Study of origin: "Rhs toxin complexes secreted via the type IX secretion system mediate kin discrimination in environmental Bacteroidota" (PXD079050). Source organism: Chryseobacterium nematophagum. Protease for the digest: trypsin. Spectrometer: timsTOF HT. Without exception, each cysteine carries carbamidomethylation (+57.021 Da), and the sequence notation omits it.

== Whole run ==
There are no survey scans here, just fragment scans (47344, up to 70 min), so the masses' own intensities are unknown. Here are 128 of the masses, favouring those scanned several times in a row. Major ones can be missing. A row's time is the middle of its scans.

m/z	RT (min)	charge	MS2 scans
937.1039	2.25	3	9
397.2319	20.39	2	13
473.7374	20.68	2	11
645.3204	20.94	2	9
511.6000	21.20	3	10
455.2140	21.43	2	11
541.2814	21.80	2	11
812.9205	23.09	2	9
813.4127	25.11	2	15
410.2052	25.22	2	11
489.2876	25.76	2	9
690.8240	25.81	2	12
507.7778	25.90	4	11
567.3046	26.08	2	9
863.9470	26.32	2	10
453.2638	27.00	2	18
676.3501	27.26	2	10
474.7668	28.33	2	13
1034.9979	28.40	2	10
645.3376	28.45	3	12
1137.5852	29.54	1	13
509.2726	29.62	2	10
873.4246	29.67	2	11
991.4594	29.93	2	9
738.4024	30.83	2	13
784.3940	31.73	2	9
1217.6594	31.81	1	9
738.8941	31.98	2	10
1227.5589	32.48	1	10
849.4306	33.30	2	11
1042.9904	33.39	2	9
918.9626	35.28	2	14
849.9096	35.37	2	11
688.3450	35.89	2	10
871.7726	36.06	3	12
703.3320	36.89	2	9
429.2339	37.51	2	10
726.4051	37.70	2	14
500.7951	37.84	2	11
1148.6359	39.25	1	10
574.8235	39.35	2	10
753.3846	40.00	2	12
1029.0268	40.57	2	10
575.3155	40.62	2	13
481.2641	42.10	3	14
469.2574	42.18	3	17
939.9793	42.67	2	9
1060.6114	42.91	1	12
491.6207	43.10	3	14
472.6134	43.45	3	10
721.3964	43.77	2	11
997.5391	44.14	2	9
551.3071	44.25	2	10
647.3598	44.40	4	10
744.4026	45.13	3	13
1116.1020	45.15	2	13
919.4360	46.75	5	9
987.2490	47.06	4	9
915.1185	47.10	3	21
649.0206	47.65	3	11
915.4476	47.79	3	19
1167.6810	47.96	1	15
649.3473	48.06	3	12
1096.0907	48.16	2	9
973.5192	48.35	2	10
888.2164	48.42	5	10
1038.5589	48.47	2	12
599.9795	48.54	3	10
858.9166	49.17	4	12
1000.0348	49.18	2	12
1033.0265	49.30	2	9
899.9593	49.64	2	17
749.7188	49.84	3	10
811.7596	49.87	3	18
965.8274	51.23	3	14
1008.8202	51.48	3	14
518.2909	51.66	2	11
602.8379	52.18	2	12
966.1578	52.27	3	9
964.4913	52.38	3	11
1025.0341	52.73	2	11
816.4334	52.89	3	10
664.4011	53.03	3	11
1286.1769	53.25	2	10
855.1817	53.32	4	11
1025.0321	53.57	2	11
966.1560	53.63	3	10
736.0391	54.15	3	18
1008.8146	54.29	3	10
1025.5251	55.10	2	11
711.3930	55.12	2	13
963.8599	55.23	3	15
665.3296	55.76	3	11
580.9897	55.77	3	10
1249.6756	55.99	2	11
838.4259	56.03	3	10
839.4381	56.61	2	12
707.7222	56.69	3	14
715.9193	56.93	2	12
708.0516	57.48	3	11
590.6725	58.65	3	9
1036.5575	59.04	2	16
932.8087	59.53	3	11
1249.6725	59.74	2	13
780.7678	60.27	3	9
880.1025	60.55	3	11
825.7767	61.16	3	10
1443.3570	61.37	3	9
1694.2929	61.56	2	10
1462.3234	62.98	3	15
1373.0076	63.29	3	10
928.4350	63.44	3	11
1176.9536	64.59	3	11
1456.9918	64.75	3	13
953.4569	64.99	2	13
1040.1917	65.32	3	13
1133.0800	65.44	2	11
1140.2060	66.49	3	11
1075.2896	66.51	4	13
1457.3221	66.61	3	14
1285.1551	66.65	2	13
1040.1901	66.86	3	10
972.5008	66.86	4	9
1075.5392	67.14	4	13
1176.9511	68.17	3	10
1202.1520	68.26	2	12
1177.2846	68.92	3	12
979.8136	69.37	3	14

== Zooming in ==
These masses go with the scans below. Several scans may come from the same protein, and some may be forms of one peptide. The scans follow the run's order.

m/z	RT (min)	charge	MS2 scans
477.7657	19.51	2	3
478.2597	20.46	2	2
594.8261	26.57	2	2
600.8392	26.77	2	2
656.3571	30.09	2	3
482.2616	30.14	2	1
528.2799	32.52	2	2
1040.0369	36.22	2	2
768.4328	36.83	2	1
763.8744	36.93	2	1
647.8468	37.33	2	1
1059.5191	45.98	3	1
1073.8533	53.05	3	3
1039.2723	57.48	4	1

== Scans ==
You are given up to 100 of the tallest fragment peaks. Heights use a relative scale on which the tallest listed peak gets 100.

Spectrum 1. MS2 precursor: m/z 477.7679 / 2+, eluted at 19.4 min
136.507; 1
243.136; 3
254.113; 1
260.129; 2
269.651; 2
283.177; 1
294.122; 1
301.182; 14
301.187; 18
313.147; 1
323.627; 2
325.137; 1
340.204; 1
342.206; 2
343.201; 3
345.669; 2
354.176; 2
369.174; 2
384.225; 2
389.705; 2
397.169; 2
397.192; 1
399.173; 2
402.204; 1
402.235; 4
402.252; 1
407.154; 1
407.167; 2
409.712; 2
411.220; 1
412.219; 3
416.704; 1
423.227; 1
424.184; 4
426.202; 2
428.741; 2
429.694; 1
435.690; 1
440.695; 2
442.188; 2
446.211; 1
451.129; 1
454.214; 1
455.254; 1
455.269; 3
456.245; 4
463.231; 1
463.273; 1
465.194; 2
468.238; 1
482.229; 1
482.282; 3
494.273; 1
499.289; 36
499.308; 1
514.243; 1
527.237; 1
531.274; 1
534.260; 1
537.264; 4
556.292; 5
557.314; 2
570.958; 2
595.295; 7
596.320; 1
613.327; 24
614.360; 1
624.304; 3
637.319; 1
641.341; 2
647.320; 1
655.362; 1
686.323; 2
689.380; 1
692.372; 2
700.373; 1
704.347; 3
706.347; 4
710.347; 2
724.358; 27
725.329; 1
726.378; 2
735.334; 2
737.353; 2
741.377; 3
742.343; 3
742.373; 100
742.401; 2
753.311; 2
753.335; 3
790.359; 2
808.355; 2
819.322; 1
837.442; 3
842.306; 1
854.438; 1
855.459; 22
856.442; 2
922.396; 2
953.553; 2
Fragment matches: [(301.187, "y3"), (402.235, "y4"), (499.289, "y5"), (613.327, "y6"), (742.373, "y7"), (855.459, "y8"), (342.206, "b3"), (456.245, "b4"), (283.177, "y3-H2O"), (384.225, "y4-H2O"), (724.358, "y7-H2O"), (837.442, "y8-H2O"), (637.319, "b6-NH3"), (243.136, "internal-IE")]
Putative IDs:
1. VIENPTPGK | 0.99

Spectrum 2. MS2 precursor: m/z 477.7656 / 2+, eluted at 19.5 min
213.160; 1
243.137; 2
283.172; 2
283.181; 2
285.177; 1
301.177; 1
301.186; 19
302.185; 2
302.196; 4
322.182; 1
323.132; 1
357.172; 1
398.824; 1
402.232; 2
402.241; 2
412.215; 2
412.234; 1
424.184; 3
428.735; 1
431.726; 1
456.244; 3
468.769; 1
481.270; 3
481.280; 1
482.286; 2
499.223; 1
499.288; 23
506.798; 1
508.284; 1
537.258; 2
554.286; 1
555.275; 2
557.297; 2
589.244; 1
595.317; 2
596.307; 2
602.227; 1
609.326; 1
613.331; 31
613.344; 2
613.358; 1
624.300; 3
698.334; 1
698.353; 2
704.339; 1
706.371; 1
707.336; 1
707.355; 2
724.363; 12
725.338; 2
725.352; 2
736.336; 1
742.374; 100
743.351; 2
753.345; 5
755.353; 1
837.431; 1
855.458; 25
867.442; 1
Same precursor as scan 1 and at about the same time. The peaks in common include that scan's b4, y3, y4, y5, y6, y7 and y8.
Fragment matches: [(301.186, "y3"), (402.232, "y4"), (499.288, "y5"), (613.331, "y6"), (742.374, "y7"), (855.458, "y8"), (213.160, "b2"), (456.244, "b4"), (481.280, "y5-H2O"), (595.317, "y6-H2O"), (596.307, "y6-NH3"), (724.363, "y7-H2O"), (725.352, "y7-NH3")]
Putative IDs:
1. VIENPTPGK | 0.99

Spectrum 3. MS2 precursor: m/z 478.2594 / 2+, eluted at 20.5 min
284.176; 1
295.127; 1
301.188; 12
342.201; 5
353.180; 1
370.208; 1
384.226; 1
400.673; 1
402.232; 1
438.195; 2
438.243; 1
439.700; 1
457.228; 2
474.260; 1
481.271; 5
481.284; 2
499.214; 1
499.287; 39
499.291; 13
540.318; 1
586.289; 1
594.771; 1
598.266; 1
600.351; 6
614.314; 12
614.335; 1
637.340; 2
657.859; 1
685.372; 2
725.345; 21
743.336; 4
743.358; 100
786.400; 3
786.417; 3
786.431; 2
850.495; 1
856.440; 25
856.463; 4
Compared with scan 1, the neutral mass is about 0.98 Da heavier. Recurring here: that scan's b3, y3, y4 and y5. Shifted by that mass: that scan's b4 to 457.228, y6 to 614.314, y7 to 743.358, y8 to 856.440.
Fragment matches: [(301.188, "y3"), (402.232, "y4"), (499.287, "y5"), (614.314, "y6"), (743.358, "y7"), (856.440, "y8"), (342.201, "b3"), (457.228, "b4"), (384.226, "y4-H2O"), (481.271, "y5-H2O"), (725.345, "y7-H2O"), (353.180, "internal-PTPG")]
Putative IDs:
1. VIEN[Deamidated]PTPGK | 0.99

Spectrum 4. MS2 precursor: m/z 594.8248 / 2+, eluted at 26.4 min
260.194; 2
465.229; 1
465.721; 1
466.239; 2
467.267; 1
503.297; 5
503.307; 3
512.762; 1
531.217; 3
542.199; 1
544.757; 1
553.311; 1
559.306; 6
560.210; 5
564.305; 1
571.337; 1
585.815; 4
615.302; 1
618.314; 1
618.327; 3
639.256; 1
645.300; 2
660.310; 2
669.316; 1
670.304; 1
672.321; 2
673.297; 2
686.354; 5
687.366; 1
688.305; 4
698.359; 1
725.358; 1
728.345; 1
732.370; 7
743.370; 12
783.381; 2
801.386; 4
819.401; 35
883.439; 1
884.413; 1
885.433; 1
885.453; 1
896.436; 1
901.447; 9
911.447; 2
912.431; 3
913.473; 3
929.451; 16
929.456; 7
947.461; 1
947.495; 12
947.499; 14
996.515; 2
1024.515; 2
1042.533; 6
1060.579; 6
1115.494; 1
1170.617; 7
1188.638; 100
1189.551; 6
Fragment matches: [(260.194, "y2"), (503.297, "y4"), (618.327, "y5"), (732.370, "y6"), (819.401, "y7"), (947.495, "y8"), (1060.579, "y9"), (559.306, "y10(2+)"), (686.354, "b7"), (743.370, "b8"), (929.451, "b9"), (465.229, "b9(2+)"), (1042.533, "b10"), (801.386, "y7-H2O"), (553.311, "b6-H2O"), (669.316, "b7-NH3"), (725.358, "b8-H2O"), (911.447, "b9-H2O"), (912.431, "b9-NH3"), (1024.515, "b10-H2O"), (512.762, "b10-H2O(2+)"), (585.815, "p-H2O(2+)"), (1188.638, "p")]
Putative IDs:
1. AGLKSNDGWIK | 0.99

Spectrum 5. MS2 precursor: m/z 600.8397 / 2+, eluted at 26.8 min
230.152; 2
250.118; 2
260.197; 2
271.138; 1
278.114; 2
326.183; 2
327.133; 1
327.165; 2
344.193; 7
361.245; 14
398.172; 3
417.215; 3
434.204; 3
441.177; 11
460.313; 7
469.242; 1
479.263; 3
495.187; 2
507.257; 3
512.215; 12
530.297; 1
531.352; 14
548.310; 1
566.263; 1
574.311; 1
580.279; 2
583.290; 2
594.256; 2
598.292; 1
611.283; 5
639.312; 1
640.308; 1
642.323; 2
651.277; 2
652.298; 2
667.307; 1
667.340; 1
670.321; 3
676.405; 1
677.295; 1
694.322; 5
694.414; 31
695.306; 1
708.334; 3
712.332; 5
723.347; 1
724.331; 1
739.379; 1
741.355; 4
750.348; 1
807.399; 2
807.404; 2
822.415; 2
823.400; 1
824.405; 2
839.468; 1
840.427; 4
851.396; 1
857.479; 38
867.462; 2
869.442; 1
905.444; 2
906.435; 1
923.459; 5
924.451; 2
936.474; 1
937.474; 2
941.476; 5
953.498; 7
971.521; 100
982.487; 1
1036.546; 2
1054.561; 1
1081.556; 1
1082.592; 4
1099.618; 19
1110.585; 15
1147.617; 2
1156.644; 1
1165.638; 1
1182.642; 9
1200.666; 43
Fragment matches: [(260.197, "y2"), (361.245, "y3"), (460.313, "y4"), (531.352, "y5"), (694.414, "y6"), (857.479, "y7"), (971.521, "y8"), (1099.618, "y9"), (230.152, "b2"), (344.193, "b3"), (507.257, "b4"), (670.321, "b5"), (741.355, "b6"), (840.427, "b7"), (941.476, "b8"), (1054.561, "b9"), (676.405, "y6-H2O"), (839.468, "y7-H2O"), (1082.592, "y9-NH3"), (326.183, "b3-H2O"), (327.165, "b3-NH3"), (723.347, "b6-H2O"), (724.331, "b6-NH3"), (822.415, "b7-H2O"), (823.400, "b7-NH3"), (923.459, "b8-H2O"), (924.451, "b8-NH3"), (1036.546, "b9-H2O"), (479.263, "a4"), (642.323, "a5"), (1200.666, "p"), (250.118, "internal-NY-CO"), (278.114, "internal-NY"), (327.133, "internal-YY"), (398.172, "internal-YYA"), (441.177, "internal-NYY"), (512.215, "internal-NYYA")]
Putative IDs:
1. TKNYYAVTLK | 0.99

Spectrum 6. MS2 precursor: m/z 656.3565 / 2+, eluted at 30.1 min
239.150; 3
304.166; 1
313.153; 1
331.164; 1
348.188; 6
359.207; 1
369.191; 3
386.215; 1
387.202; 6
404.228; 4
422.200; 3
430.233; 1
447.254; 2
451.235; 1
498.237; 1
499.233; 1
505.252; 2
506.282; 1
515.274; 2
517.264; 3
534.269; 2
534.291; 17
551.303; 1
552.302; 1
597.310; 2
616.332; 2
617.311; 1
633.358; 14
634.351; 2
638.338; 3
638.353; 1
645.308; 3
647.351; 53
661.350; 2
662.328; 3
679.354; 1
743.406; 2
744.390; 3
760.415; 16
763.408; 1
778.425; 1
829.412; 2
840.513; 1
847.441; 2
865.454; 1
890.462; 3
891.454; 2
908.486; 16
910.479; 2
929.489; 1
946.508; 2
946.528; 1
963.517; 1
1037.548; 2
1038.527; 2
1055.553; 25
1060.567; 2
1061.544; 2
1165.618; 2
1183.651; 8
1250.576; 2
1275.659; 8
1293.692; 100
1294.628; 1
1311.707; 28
Fragment matches: [(348.188, "y3"), (447.254, "y4"), (534.291, "y5"), (633.358, "y6"), (908.486, "y8"), (1055.553, "y9"), (1183.651, "y10"), (404.228, "b3"), (551.303, "b4"), (679.354, "b5"), (778.425, "b6"), (865.454, "b7"), (1165.618, "b10"), (331.164, "y3-NH3"), (430.233, "y4-NH3"), (517.264, "y5-NH3"), (616.332, "y6-NH3"), (743.406, "y7-H2O"), (744.390, "y7-NH3"), (890.462, "y8-H2O"), (891.454, "y8-NH3"), (1037.548, "y9-H2O"), (1038.527, "y9-NH3"), (239.150, "b2-H2O"), (386.215, "b3-H2O"), (387.202, "b3-NH3"), (534.269, "b4-NH3"), (661.350, "b5-H2O"), (662.328, "b5-NH3"), (760.415, "b6-H2O"), (847.441, "b7-H2O"), (946.508, "b8-H2O"), (1060.567, "b9-H2O"), (1061.544, "b9-NH3"), (647.351, "p-H2O(2+)"), (1311.707, "p")]
Putative IDs:
1. QKFFQVSVNSK | 0.99

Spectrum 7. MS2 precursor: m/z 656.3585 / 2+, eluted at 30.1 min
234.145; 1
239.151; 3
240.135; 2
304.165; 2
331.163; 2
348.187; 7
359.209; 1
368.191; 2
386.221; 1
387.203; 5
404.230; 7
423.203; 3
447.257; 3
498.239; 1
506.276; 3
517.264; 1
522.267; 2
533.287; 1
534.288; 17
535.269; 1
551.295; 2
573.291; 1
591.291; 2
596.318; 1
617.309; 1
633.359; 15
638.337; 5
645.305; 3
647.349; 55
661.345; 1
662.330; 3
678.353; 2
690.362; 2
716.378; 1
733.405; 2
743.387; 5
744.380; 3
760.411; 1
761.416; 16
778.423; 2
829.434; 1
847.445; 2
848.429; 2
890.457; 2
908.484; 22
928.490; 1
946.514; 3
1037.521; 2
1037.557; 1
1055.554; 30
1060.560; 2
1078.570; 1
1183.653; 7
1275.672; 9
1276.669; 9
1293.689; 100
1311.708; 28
The same precursor as scan 6 and at about the same time. Shared peaks include that scan's b6, y3, y4, y5, y6, y8, y9 and y10.
Fragment matches: [(234.145, "y2"), (348.187, "y3"), (447.257, "y4"), (534.288, "y5"), (633.359, "y6"), (761.416, "y7"), (908.484, "y8"), (1055.554, "y9"), (1183.653, "y10"), (404.230, "b3"), (551.295, "b4"), (778.423, "b6"), (1078.570, "b9"), (331.163, "y3-NH3"), (517.264, "y5-NH3"), (239.151, "b2-H2O"), (240.135, "b2-NH3"), (386.221, "b3-H2O"), (387.203, "b3-NH3"), (533.287, "b4-H2O"), (661.345, "b5-H2O"), (662.330, "b5-NH3"), (760.411, "b6-H2O"), (847.445, "b7-H2O"), (848.429, "b7-NH3"), (946.514, "b8-H2O"), (1060.560, "b9-H2O"), (647.349, "p-H2O(2+)"), (1311.708, "p"), (423.203, "internal-FFQ")]
Putative IDs:
1. QKFFQVSVNSK | 0.99

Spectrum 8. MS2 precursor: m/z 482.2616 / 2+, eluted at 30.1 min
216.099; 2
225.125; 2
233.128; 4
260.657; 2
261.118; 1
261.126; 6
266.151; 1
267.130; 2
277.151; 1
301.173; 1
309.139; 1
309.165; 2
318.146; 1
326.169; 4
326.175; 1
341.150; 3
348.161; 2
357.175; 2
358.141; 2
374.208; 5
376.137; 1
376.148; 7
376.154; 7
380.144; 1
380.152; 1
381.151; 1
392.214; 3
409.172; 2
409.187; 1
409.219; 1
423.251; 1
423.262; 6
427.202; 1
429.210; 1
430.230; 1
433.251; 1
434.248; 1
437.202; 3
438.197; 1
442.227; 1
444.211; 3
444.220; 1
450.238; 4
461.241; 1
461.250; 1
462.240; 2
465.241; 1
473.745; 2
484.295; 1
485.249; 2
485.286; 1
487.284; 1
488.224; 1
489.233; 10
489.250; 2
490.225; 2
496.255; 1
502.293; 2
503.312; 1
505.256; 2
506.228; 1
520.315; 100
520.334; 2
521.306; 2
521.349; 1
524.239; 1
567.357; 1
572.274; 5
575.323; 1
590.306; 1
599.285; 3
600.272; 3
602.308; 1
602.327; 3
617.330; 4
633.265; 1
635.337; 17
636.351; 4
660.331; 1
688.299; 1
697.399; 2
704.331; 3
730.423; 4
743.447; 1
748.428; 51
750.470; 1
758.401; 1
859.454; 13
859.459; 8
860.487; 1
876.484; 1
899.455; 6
Fragment matches: [(423.262, "y3"), (520.315, "y4"), (635.337, "y5"), (748.428, "y6"), (876.484, "y7"), (216.099, "b2"), (444.211, "b4"), (704.331, "b6"), (617.330, "y5-H2O"), (730.423, "y6-H2O"), (859.454, "y7-NH3"), (430.230, "y7-NH3(2+)"), (524.239, "b5-NH3"), (473.745, "p-NH3(2+)"), (233.128, "internal-PY-CO"), (261.126, "internal-PY"), (326.175, "internal-LDP"), (374.208, "internal-PYI"), (376.154, "internal-DPY"), (489.233, "internal-LDPY")]
Putative IDs:
1. SQLDPYIK | 0.50
2. SQIDPYIK | 0.50
Mass alone cannot separate the I and L versions.

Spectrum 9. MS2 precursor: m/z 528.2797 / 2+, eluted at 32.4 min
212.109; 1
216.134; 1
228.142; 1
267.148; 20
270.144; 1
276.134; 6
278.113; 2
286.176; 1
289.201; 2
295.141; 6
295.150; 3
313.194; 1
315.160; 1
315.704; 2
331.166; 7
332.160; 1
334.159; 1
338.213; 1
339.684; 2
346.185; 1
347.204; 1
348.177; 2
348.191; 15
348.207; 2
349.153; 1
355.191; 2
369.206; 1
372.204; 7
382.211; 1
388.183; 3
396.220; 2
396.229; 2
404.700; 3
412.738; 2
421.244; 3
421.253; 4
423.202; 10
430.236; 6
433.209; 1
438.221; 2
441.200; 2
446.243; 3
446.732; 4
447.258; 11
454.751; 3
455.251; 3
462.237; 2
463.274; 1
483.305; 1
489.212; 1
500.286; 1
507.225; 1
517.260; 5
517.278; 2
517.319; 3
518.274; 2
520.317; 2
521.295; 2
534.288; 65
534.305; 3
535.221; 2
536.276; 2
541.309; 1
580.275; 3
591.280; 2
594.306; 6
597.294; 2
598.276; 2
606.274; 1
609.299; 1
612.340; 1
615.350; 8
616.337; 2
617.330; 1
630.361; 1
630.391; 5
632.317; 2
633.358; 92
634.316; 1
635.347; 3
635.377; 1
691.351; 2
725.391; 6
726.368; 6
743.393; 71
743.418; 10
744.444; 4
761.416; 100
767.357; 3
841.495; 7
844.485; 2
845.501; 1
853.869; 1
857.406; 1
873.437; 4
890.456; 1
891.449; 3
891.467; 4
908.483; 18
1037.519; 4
Compared with scan 6, this peptide measures about 256.15 Da lighter. Shared peaks include that scan's y3, y4, y5, y6 and y8. Moved by the same mass: scan 6's b4 to 295.141 (b2 here), b5 to 423.202 (b3 here), b7 to 609.299 (b5 here).
Fragment matches: [(348.191, "y3"), (447.258, "y4"), (534.288, "y5"), (633.358, "y6"), (761.416, "y7"), (908.483, "y8"), (454.751, "y8(2+)"), (295.141, "b2"), (423.202, "b3"), (609.299, "b5"), (216.134, "y2-H2O"), (331.166, "y3-NH3"), (430.236, "y4-NH3"), (517.260, "y5-NH3"), (615.350, "y6-H2O"), (616.337, "y6-NH3"), (743.393, "y7-H2O"), (372.204, "y7-H2O(2+)"), (691.351, "b6-NH3"), (891.449, "b8-H2O"), (267.148, "a2"), (276.134, "internal-FQ"), (286.176, "internal-VSV"), (388.183, "internal-SVNS"), (462.237, "internal-FQVS")]
Putative IDs:
1. FFQVSVNSK | 0.99

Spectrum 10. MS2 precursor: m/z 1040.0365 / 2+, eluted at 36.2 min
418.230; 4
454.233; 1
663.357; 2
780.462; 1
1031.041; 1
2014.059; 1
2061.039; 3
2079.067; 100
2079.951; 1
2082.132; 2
Fragment matches: [(418.230, "y4"), (454.233, "b4"), (780.462, "b7"), (1031.041, "p-H2O(2+)"), (2079.067, "p")]
Putative IDs:
1. NPIEVKVDAFSSSSTVPSSK | 0.60

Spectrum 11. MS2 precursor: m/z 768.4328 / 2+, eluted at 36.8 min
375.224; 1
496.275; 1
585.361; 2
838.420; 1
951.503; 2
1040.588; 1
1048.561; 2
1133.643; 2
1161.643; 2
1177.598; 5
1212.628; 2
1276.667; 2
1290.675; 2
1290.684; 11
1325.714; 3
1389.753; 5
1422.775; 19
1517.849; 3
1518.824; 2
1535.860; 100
Fragment matches: [(375.224, "y3"), (585.361, "y5"), (1040.588, "y9"), (1212.628, "y11"), (1325.714, "y12"), (1422.775, "y13"), (496.275, "b5"), (951.503, "b9"), (1048.561, "b10"), (1161.643, "b11"), (1290.684, "b12"), (1389.753, "b13"), (1133.643, "a11"), (1535.860, "p")]
Putative IDs:
1. IPIGDQGRNPIEVK | 0.99

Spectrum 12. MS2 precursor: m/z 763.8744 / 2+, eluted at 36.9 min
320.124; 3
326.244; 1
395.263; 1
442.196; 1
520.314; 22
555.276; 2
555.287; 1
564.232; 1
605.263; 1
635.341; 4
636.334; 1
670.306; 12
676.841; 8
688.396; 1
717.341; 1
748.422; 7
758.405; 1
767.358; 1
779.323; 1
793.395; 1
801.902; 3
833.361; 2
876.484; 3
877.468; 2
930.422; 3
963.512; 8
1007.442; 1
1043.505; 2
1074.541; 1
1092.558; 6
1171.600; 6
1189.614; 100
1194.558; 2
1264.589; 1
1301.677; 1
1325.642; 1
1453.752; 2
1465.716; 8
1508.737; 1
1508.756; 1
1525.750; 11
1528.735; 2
Fragment matches: [(520.314, "y4"), (635.341, "y5"), (748.422, "y6"), (876.484, "y7"), (963.512, "y8"), (1092.558, "y9"), (1189.614, "y10"), (676.841, "y11(2+)"), (564.232, "b5"), (779.323, "b7"), (1007.442, "b9"), (1074.541, "y9-H2O"), (1171.600, "y10-H2O"), (320.124, "b3-H2O"), (442.196, "internal-PQ[Deamidated]SQ"), (555.276, "internal-PQ[Deamidated]SQI"), (670.306, "internal-PQ[Deamidated]SQID")]
Putative IDs:
1. SSYPQ[Deamidated]SQIDPYIK | 0.50
2. SSYPQ[Deamidated]SQLDPYIK | 0.50
Mass alone cannot separate the I and L versions.

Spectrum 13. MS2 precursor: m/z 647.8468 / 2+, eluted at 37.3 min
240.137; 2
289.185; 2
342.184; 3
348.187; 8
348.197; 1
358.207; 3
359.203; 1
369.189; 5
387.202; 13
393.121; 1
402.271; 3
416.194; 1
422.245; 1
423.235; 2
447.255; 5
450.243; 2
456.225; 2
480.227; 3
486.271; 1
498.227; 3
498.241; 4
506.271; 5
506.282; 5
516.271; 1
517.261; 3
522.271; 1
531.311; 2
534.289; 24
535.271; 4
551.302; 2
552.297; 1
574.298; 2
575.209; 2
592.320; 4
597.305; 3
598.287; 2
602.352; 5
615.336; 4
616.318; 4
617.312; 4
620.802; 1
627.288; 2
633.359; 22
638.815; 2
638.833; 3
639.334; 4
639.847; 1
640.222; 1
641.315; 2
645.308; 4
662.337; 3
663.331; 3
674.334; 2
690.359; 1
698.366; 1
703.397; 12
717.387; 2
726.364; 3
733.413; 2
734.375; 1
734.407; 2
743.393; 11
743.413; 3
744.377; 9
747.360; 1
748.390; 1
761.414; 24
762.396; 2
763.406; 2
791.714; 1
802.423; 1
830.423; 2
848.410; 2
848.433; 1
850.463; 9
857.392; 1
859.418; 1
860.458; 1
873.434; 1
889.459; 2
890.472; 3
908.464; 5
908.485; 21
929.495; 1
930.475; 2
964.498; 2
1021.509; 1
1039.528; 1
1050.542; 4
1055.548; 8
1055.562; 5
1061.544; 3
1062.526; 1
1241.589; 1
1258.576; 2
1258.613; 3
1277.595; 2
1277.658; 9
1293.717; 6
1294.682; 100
Compared with scan 6, the neutral mass is about 17.02 Da lighter. Shared peaks include scan 6's y3, y4, y5, y6, y8 and y9. Shifted by that mass: that scan's b3 to 387.202, b5 to 662.337, b7 to 848.433.
Fragment matches: [(348.187, "y3"), (447.255, "y4"), (534.289, "y5"), (633.359, "y6"), (761.414, "y7"), (908.485, "y8"), (1055.548, "y9"), (592.320, "y10(2+)"), (240.137, "b2"), (387.202, "b3"), (662.337, "b5"), (848.433, "b7"), (1061.544, "b9"), (517.261, "y5-NH3"), (615.336, "y6-H2O"), (616.318, "y6-NH3"), (743.413, "y7-H2O"), (890.472, "y8-H2O"), (369.189, "b3-H2O"), (516.271, "b4-H2O"), (645.308, "b5-NH3"), (743.393, "b6-H2O"), (744.377, "b6-NH3"), (830.423, "b7-H2O"), (929.495, "b8-H2O"), (930.475, "b8-NH3"), (522.271, "b9-H2O(2+)"), (359.203, "a3"), (638.833, "p-H2O(2+)"), (639.334, "p-NH3(2+)"), (1294.682, "p"), (551.302, "internal-KFFQ")]
Putative IDs:
1. [Gln->pyro-Glu]-QKFFQVSVNSK | 0.99
Likely interfering peptide: ENSNFTAELAAK/2 at m/z 647.82, with y3 289.185, y4 402.271, y5 531.311, y6 602.352, y7 703.397, y8 850.463

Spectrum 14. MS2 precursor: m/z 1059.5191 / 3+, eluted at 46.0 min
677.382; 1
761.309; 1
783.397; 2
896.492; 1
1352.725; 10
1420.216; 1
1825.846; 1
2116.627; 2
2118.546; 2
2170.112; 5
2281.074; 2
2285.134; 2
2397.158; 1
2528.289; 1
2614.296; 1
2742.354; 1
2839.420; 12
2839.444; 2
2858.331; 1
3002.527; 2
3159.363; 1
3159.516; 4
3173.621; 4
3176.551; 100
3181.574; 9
Fragment matches: [(783.397, "y7"), (896.492, "y8"), (1352.725, "y12"), (2170.112, "y19"), (2285.134, "y20"), (2614.296, "y23"), (2742.354, "y24"), (2839.420, "y25"), (1420.216, "y25(2+)"), (3002.527, "y26"), (2281.074, "b20"), (761.309, "b7-H2O"), (3176.551, "p")]
Putative IDs:
1. SSYPQSQ[Deamidated]LDPYIKSDNPPVYISTVTYGR | 0.35
2. SSYPQSQ[Deamidated]IDPYIKSDNPPVYISTVTYGR | 0.35
3. SSYPQ[Deamidated]SQLDPYIKSDNPPVYISTVTYGR | 0.20

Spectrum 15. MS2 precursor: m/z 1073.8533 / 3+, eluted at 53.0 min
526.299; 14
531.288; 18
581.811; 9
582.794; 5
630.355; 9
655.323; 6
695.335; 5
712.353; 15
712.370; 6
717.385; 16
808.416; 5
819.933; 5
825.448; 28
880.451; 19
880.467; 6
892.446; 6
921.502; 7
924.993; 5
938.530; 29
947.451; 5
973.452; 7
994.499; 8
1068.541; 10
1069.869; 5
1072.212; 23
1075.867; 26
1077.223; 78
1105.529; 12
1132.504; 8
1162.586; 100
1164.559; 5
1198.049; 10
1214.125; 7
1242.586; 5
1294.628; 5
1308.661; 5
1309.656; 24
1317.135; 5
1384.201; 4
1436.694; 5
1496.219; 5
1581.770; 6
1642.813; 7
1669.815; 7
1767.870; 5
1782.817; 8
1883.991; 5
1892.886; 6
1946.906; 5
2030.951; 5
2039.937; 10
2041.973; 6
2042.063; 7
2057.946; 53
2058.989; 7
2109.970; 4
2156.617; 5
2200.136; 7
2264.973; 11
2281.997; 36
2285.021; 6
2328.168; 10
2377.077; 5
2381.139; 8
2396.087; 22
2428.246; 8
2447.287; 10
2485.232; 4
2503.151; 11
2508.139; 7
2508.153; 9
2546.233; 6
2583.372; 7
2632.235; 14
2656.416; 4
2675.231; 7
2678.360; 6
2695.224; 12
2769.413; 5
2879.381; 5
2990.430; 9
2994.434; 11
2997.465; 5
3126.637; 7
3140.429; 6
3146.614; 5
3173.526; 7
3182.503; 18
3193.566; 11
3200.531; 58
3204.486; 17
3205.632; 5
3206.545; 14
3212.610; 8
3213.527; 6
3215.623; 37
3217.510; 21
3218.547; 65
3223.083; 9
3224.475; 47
Fragment matches: [(531.288, "y4"), (630.355, "y5"), (717.385, "y6"), (880.451, "y7"), (994.499, "y8"), (1162.586, "y10"), (1309.656, "y11"), (655.323, "y11(2+)"), (712.353, "y12(2+)"), (1581.770, "y14"), (1946.906, "y17"), (2109.970, "y18"), (2281.997, "y20"), (1198.049, "y21(2+)"), (2508.153, "y22"), (526.299, "b5"), (712.370, "b7"), (825.448, "b8"), (938.530, "b9"), (1436.694, "b13"), (2057.946, "b19"), (2503.151, "b23"), (2264.973, "y20-NH3"), (1132.504, "y20-H2O(2+)"), (2377.077, "y21-H2O"), (695.335, "b7-NH3"), (808.416, "b8-NH3"), (921.502, "b9-NH3"), (1892.886, "b18-H2O"), (2039.937, "b19-H2O")]
Putative IDs:
1. VQNALGEIIN[Deamidated]GYYDSGTNFPANYSVDIQR | 0.90

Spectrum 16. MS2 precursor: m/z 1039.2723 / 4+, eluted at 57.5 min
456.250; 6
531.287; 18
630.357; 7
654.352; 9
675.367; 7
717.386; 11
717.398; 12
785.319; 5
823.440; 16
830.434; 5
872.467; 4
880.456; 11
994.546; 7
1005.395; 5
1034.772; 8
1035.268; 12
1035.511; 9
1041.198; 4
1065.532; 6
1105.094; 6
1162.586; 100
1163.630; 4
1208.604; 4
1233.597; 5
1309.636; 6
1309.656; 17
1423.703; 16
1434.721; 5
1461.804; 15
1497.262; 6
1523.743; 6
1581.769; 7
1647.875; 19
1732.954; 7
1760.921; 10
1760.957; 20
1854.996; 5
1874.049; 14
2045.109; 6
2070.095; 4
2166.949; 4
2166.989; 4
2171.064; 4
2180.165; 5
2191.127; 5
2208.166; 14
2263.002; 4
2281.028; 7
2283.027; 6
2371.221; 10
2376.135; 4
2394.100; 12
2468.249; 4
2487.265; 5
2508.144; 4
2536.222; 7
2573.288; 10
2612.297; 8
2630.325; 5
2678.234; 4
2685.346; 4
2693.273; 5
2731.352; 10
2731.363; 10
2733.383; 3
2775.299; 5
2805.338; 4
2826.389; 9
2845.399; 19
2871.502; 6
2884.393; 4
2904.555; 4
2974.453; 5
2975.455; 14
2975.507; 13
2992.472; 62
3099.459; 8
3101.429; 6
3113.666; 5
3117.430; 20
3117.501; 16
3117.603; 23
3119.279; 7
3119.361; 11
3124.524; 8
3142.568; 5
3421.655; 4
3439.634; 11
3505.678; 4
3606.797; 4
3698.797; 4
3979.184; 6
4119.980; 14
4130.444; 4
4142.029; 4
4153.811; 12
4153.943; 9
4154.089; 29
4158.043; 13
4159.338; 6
Relative to scan 15, the neutral mass is about 934.52 Da heavier. Recurring here: that scan's y4, y5, y6, y7, y10, y11 and y14. Moved by the same mass: that scan's b13 to 2371.221 (b22 here), b19 to 2992.472 (b28 here).
Fragment matches: [(531.287, "y4"), (630.357, "y5"), (717.386, "y6"), (880.456, "y7"), (1065.532, "y9"), (1162.586, "y10"), (1309.656, "y11"), (1423.703, "y12"), (1581.769, "y14"), (2166.989, "y19"), (2281.028, "y20"), (2394.100, "y21"), (2693.273, "y24"), (3698.797, "y34"), (1233.597, "y34(3+)"), (456.250, "b4"), (654.352, "b6"), (1163.630, "b11"), (1461.804, "b14"), (1647.875, "b16"), (1760.957, "b17"), (1874.049, "b18"), (994.546, "b19(2+)"), (2045.109, "b20"), (2208.166, "b21"), (2371.221, "b22"), (2573.288, "b24"), (2630.325, "b25"), (2731.352, "b26"), (2845.399, "b27"), (2992.472, "b28"), (2263.002, "y20-H2O"), (1309.636, "y23-H2O(2+)"), (3101.429, "y28-H2O"), (872.467, "b17-NH3(2+)"), (2191.127, "b21-NH3"), (2468.249, "b23-H2O"), (2612.297, "b25-H2O"), (2974.453, "b28-H2O"), (2975.455, "b28-NH3"), (3142.568, "b30-H2O"), (3606.797, "b34-NH3"), (1732.954, "a17"), (2180.165, "a21"), (1034.772, "p-H2O(4+)")]
Putative IDs:
1. VIENPTPGKVQNALGEIINGYYDSGTNFPANYSVDIQR | 0.99

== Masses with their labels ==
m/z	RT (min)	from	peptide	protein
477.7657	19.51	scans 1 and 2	VIENPTPGK	Streptolysin O (A0A3M7LGB3)
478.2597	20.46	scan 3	VIEN[Deamidated]PTPGK	Streptolysin O (A0A3M7LGB3)
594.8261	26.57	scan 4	AGLKSNDGWIK	Streptolysin O (A0A3M7LGB3)
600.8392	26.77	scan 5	TKNYYAVTLK	Streptolysin O (A0A3M7LGB3)
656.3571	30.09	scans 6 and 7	QKFFQVSVNSK	Streptolysin O (A0A3M7LGB3)
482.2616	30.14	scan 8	SQLDPYIK (I or L uncertain)	Streptolysin O (A0A3M7LGB3)
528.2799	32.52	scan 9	FFQVSVNSK	Streptolysin O (A0A3M7LGB3)
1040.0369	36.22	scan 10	NPIEVKVDAFSSSSTVPSSK (uncertain)	Streptolysin O (A0A3M7LGB3), if the peptide is right
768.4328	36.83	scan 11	IPIGDQGRNPIEVK	Streptolysin O (A0A3M7LGB3)
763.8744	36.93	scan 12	SSYPQ[Deamidated]SQIDPYIK (I or L uncertain)	Streptolysin O (A0A3M7LGB3)
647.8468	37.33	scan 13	[Gln->pyro-Glu]-QKFFQVSVNSK	Streptolysin O (A0A3M7LGB3)
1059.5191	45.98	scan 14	SSYPQSQ[Deamidated]LDPYIKSDNPPVYISTVTYGR (site uncertain)	Streptolysin O (A0A3M7LGB3)
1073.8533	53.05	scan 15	VQNALGEIIN[Deamidated]GYYDSGTNFPANYSVDIQR	Streptolysin O (A0A3M7LGB3)
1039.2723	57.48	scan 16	VIENPTPGKVQNALGEIINGYYDSGTNFPANYSVDIQR	Streptolysin O (A0A3M7LGB3)

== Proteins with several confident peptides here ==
- Scans 1, 2, 3, 4, 5, 6, 7, 8, 9, 11, 12, 13, 14, 15 and 16: 11 peptides of Streptolysin O (D1632_04105, A0A3M7LGB3). These scans cover residues 110-123, 138-175 and 209-268 of its 531 residues. Scan 10 may belong here too.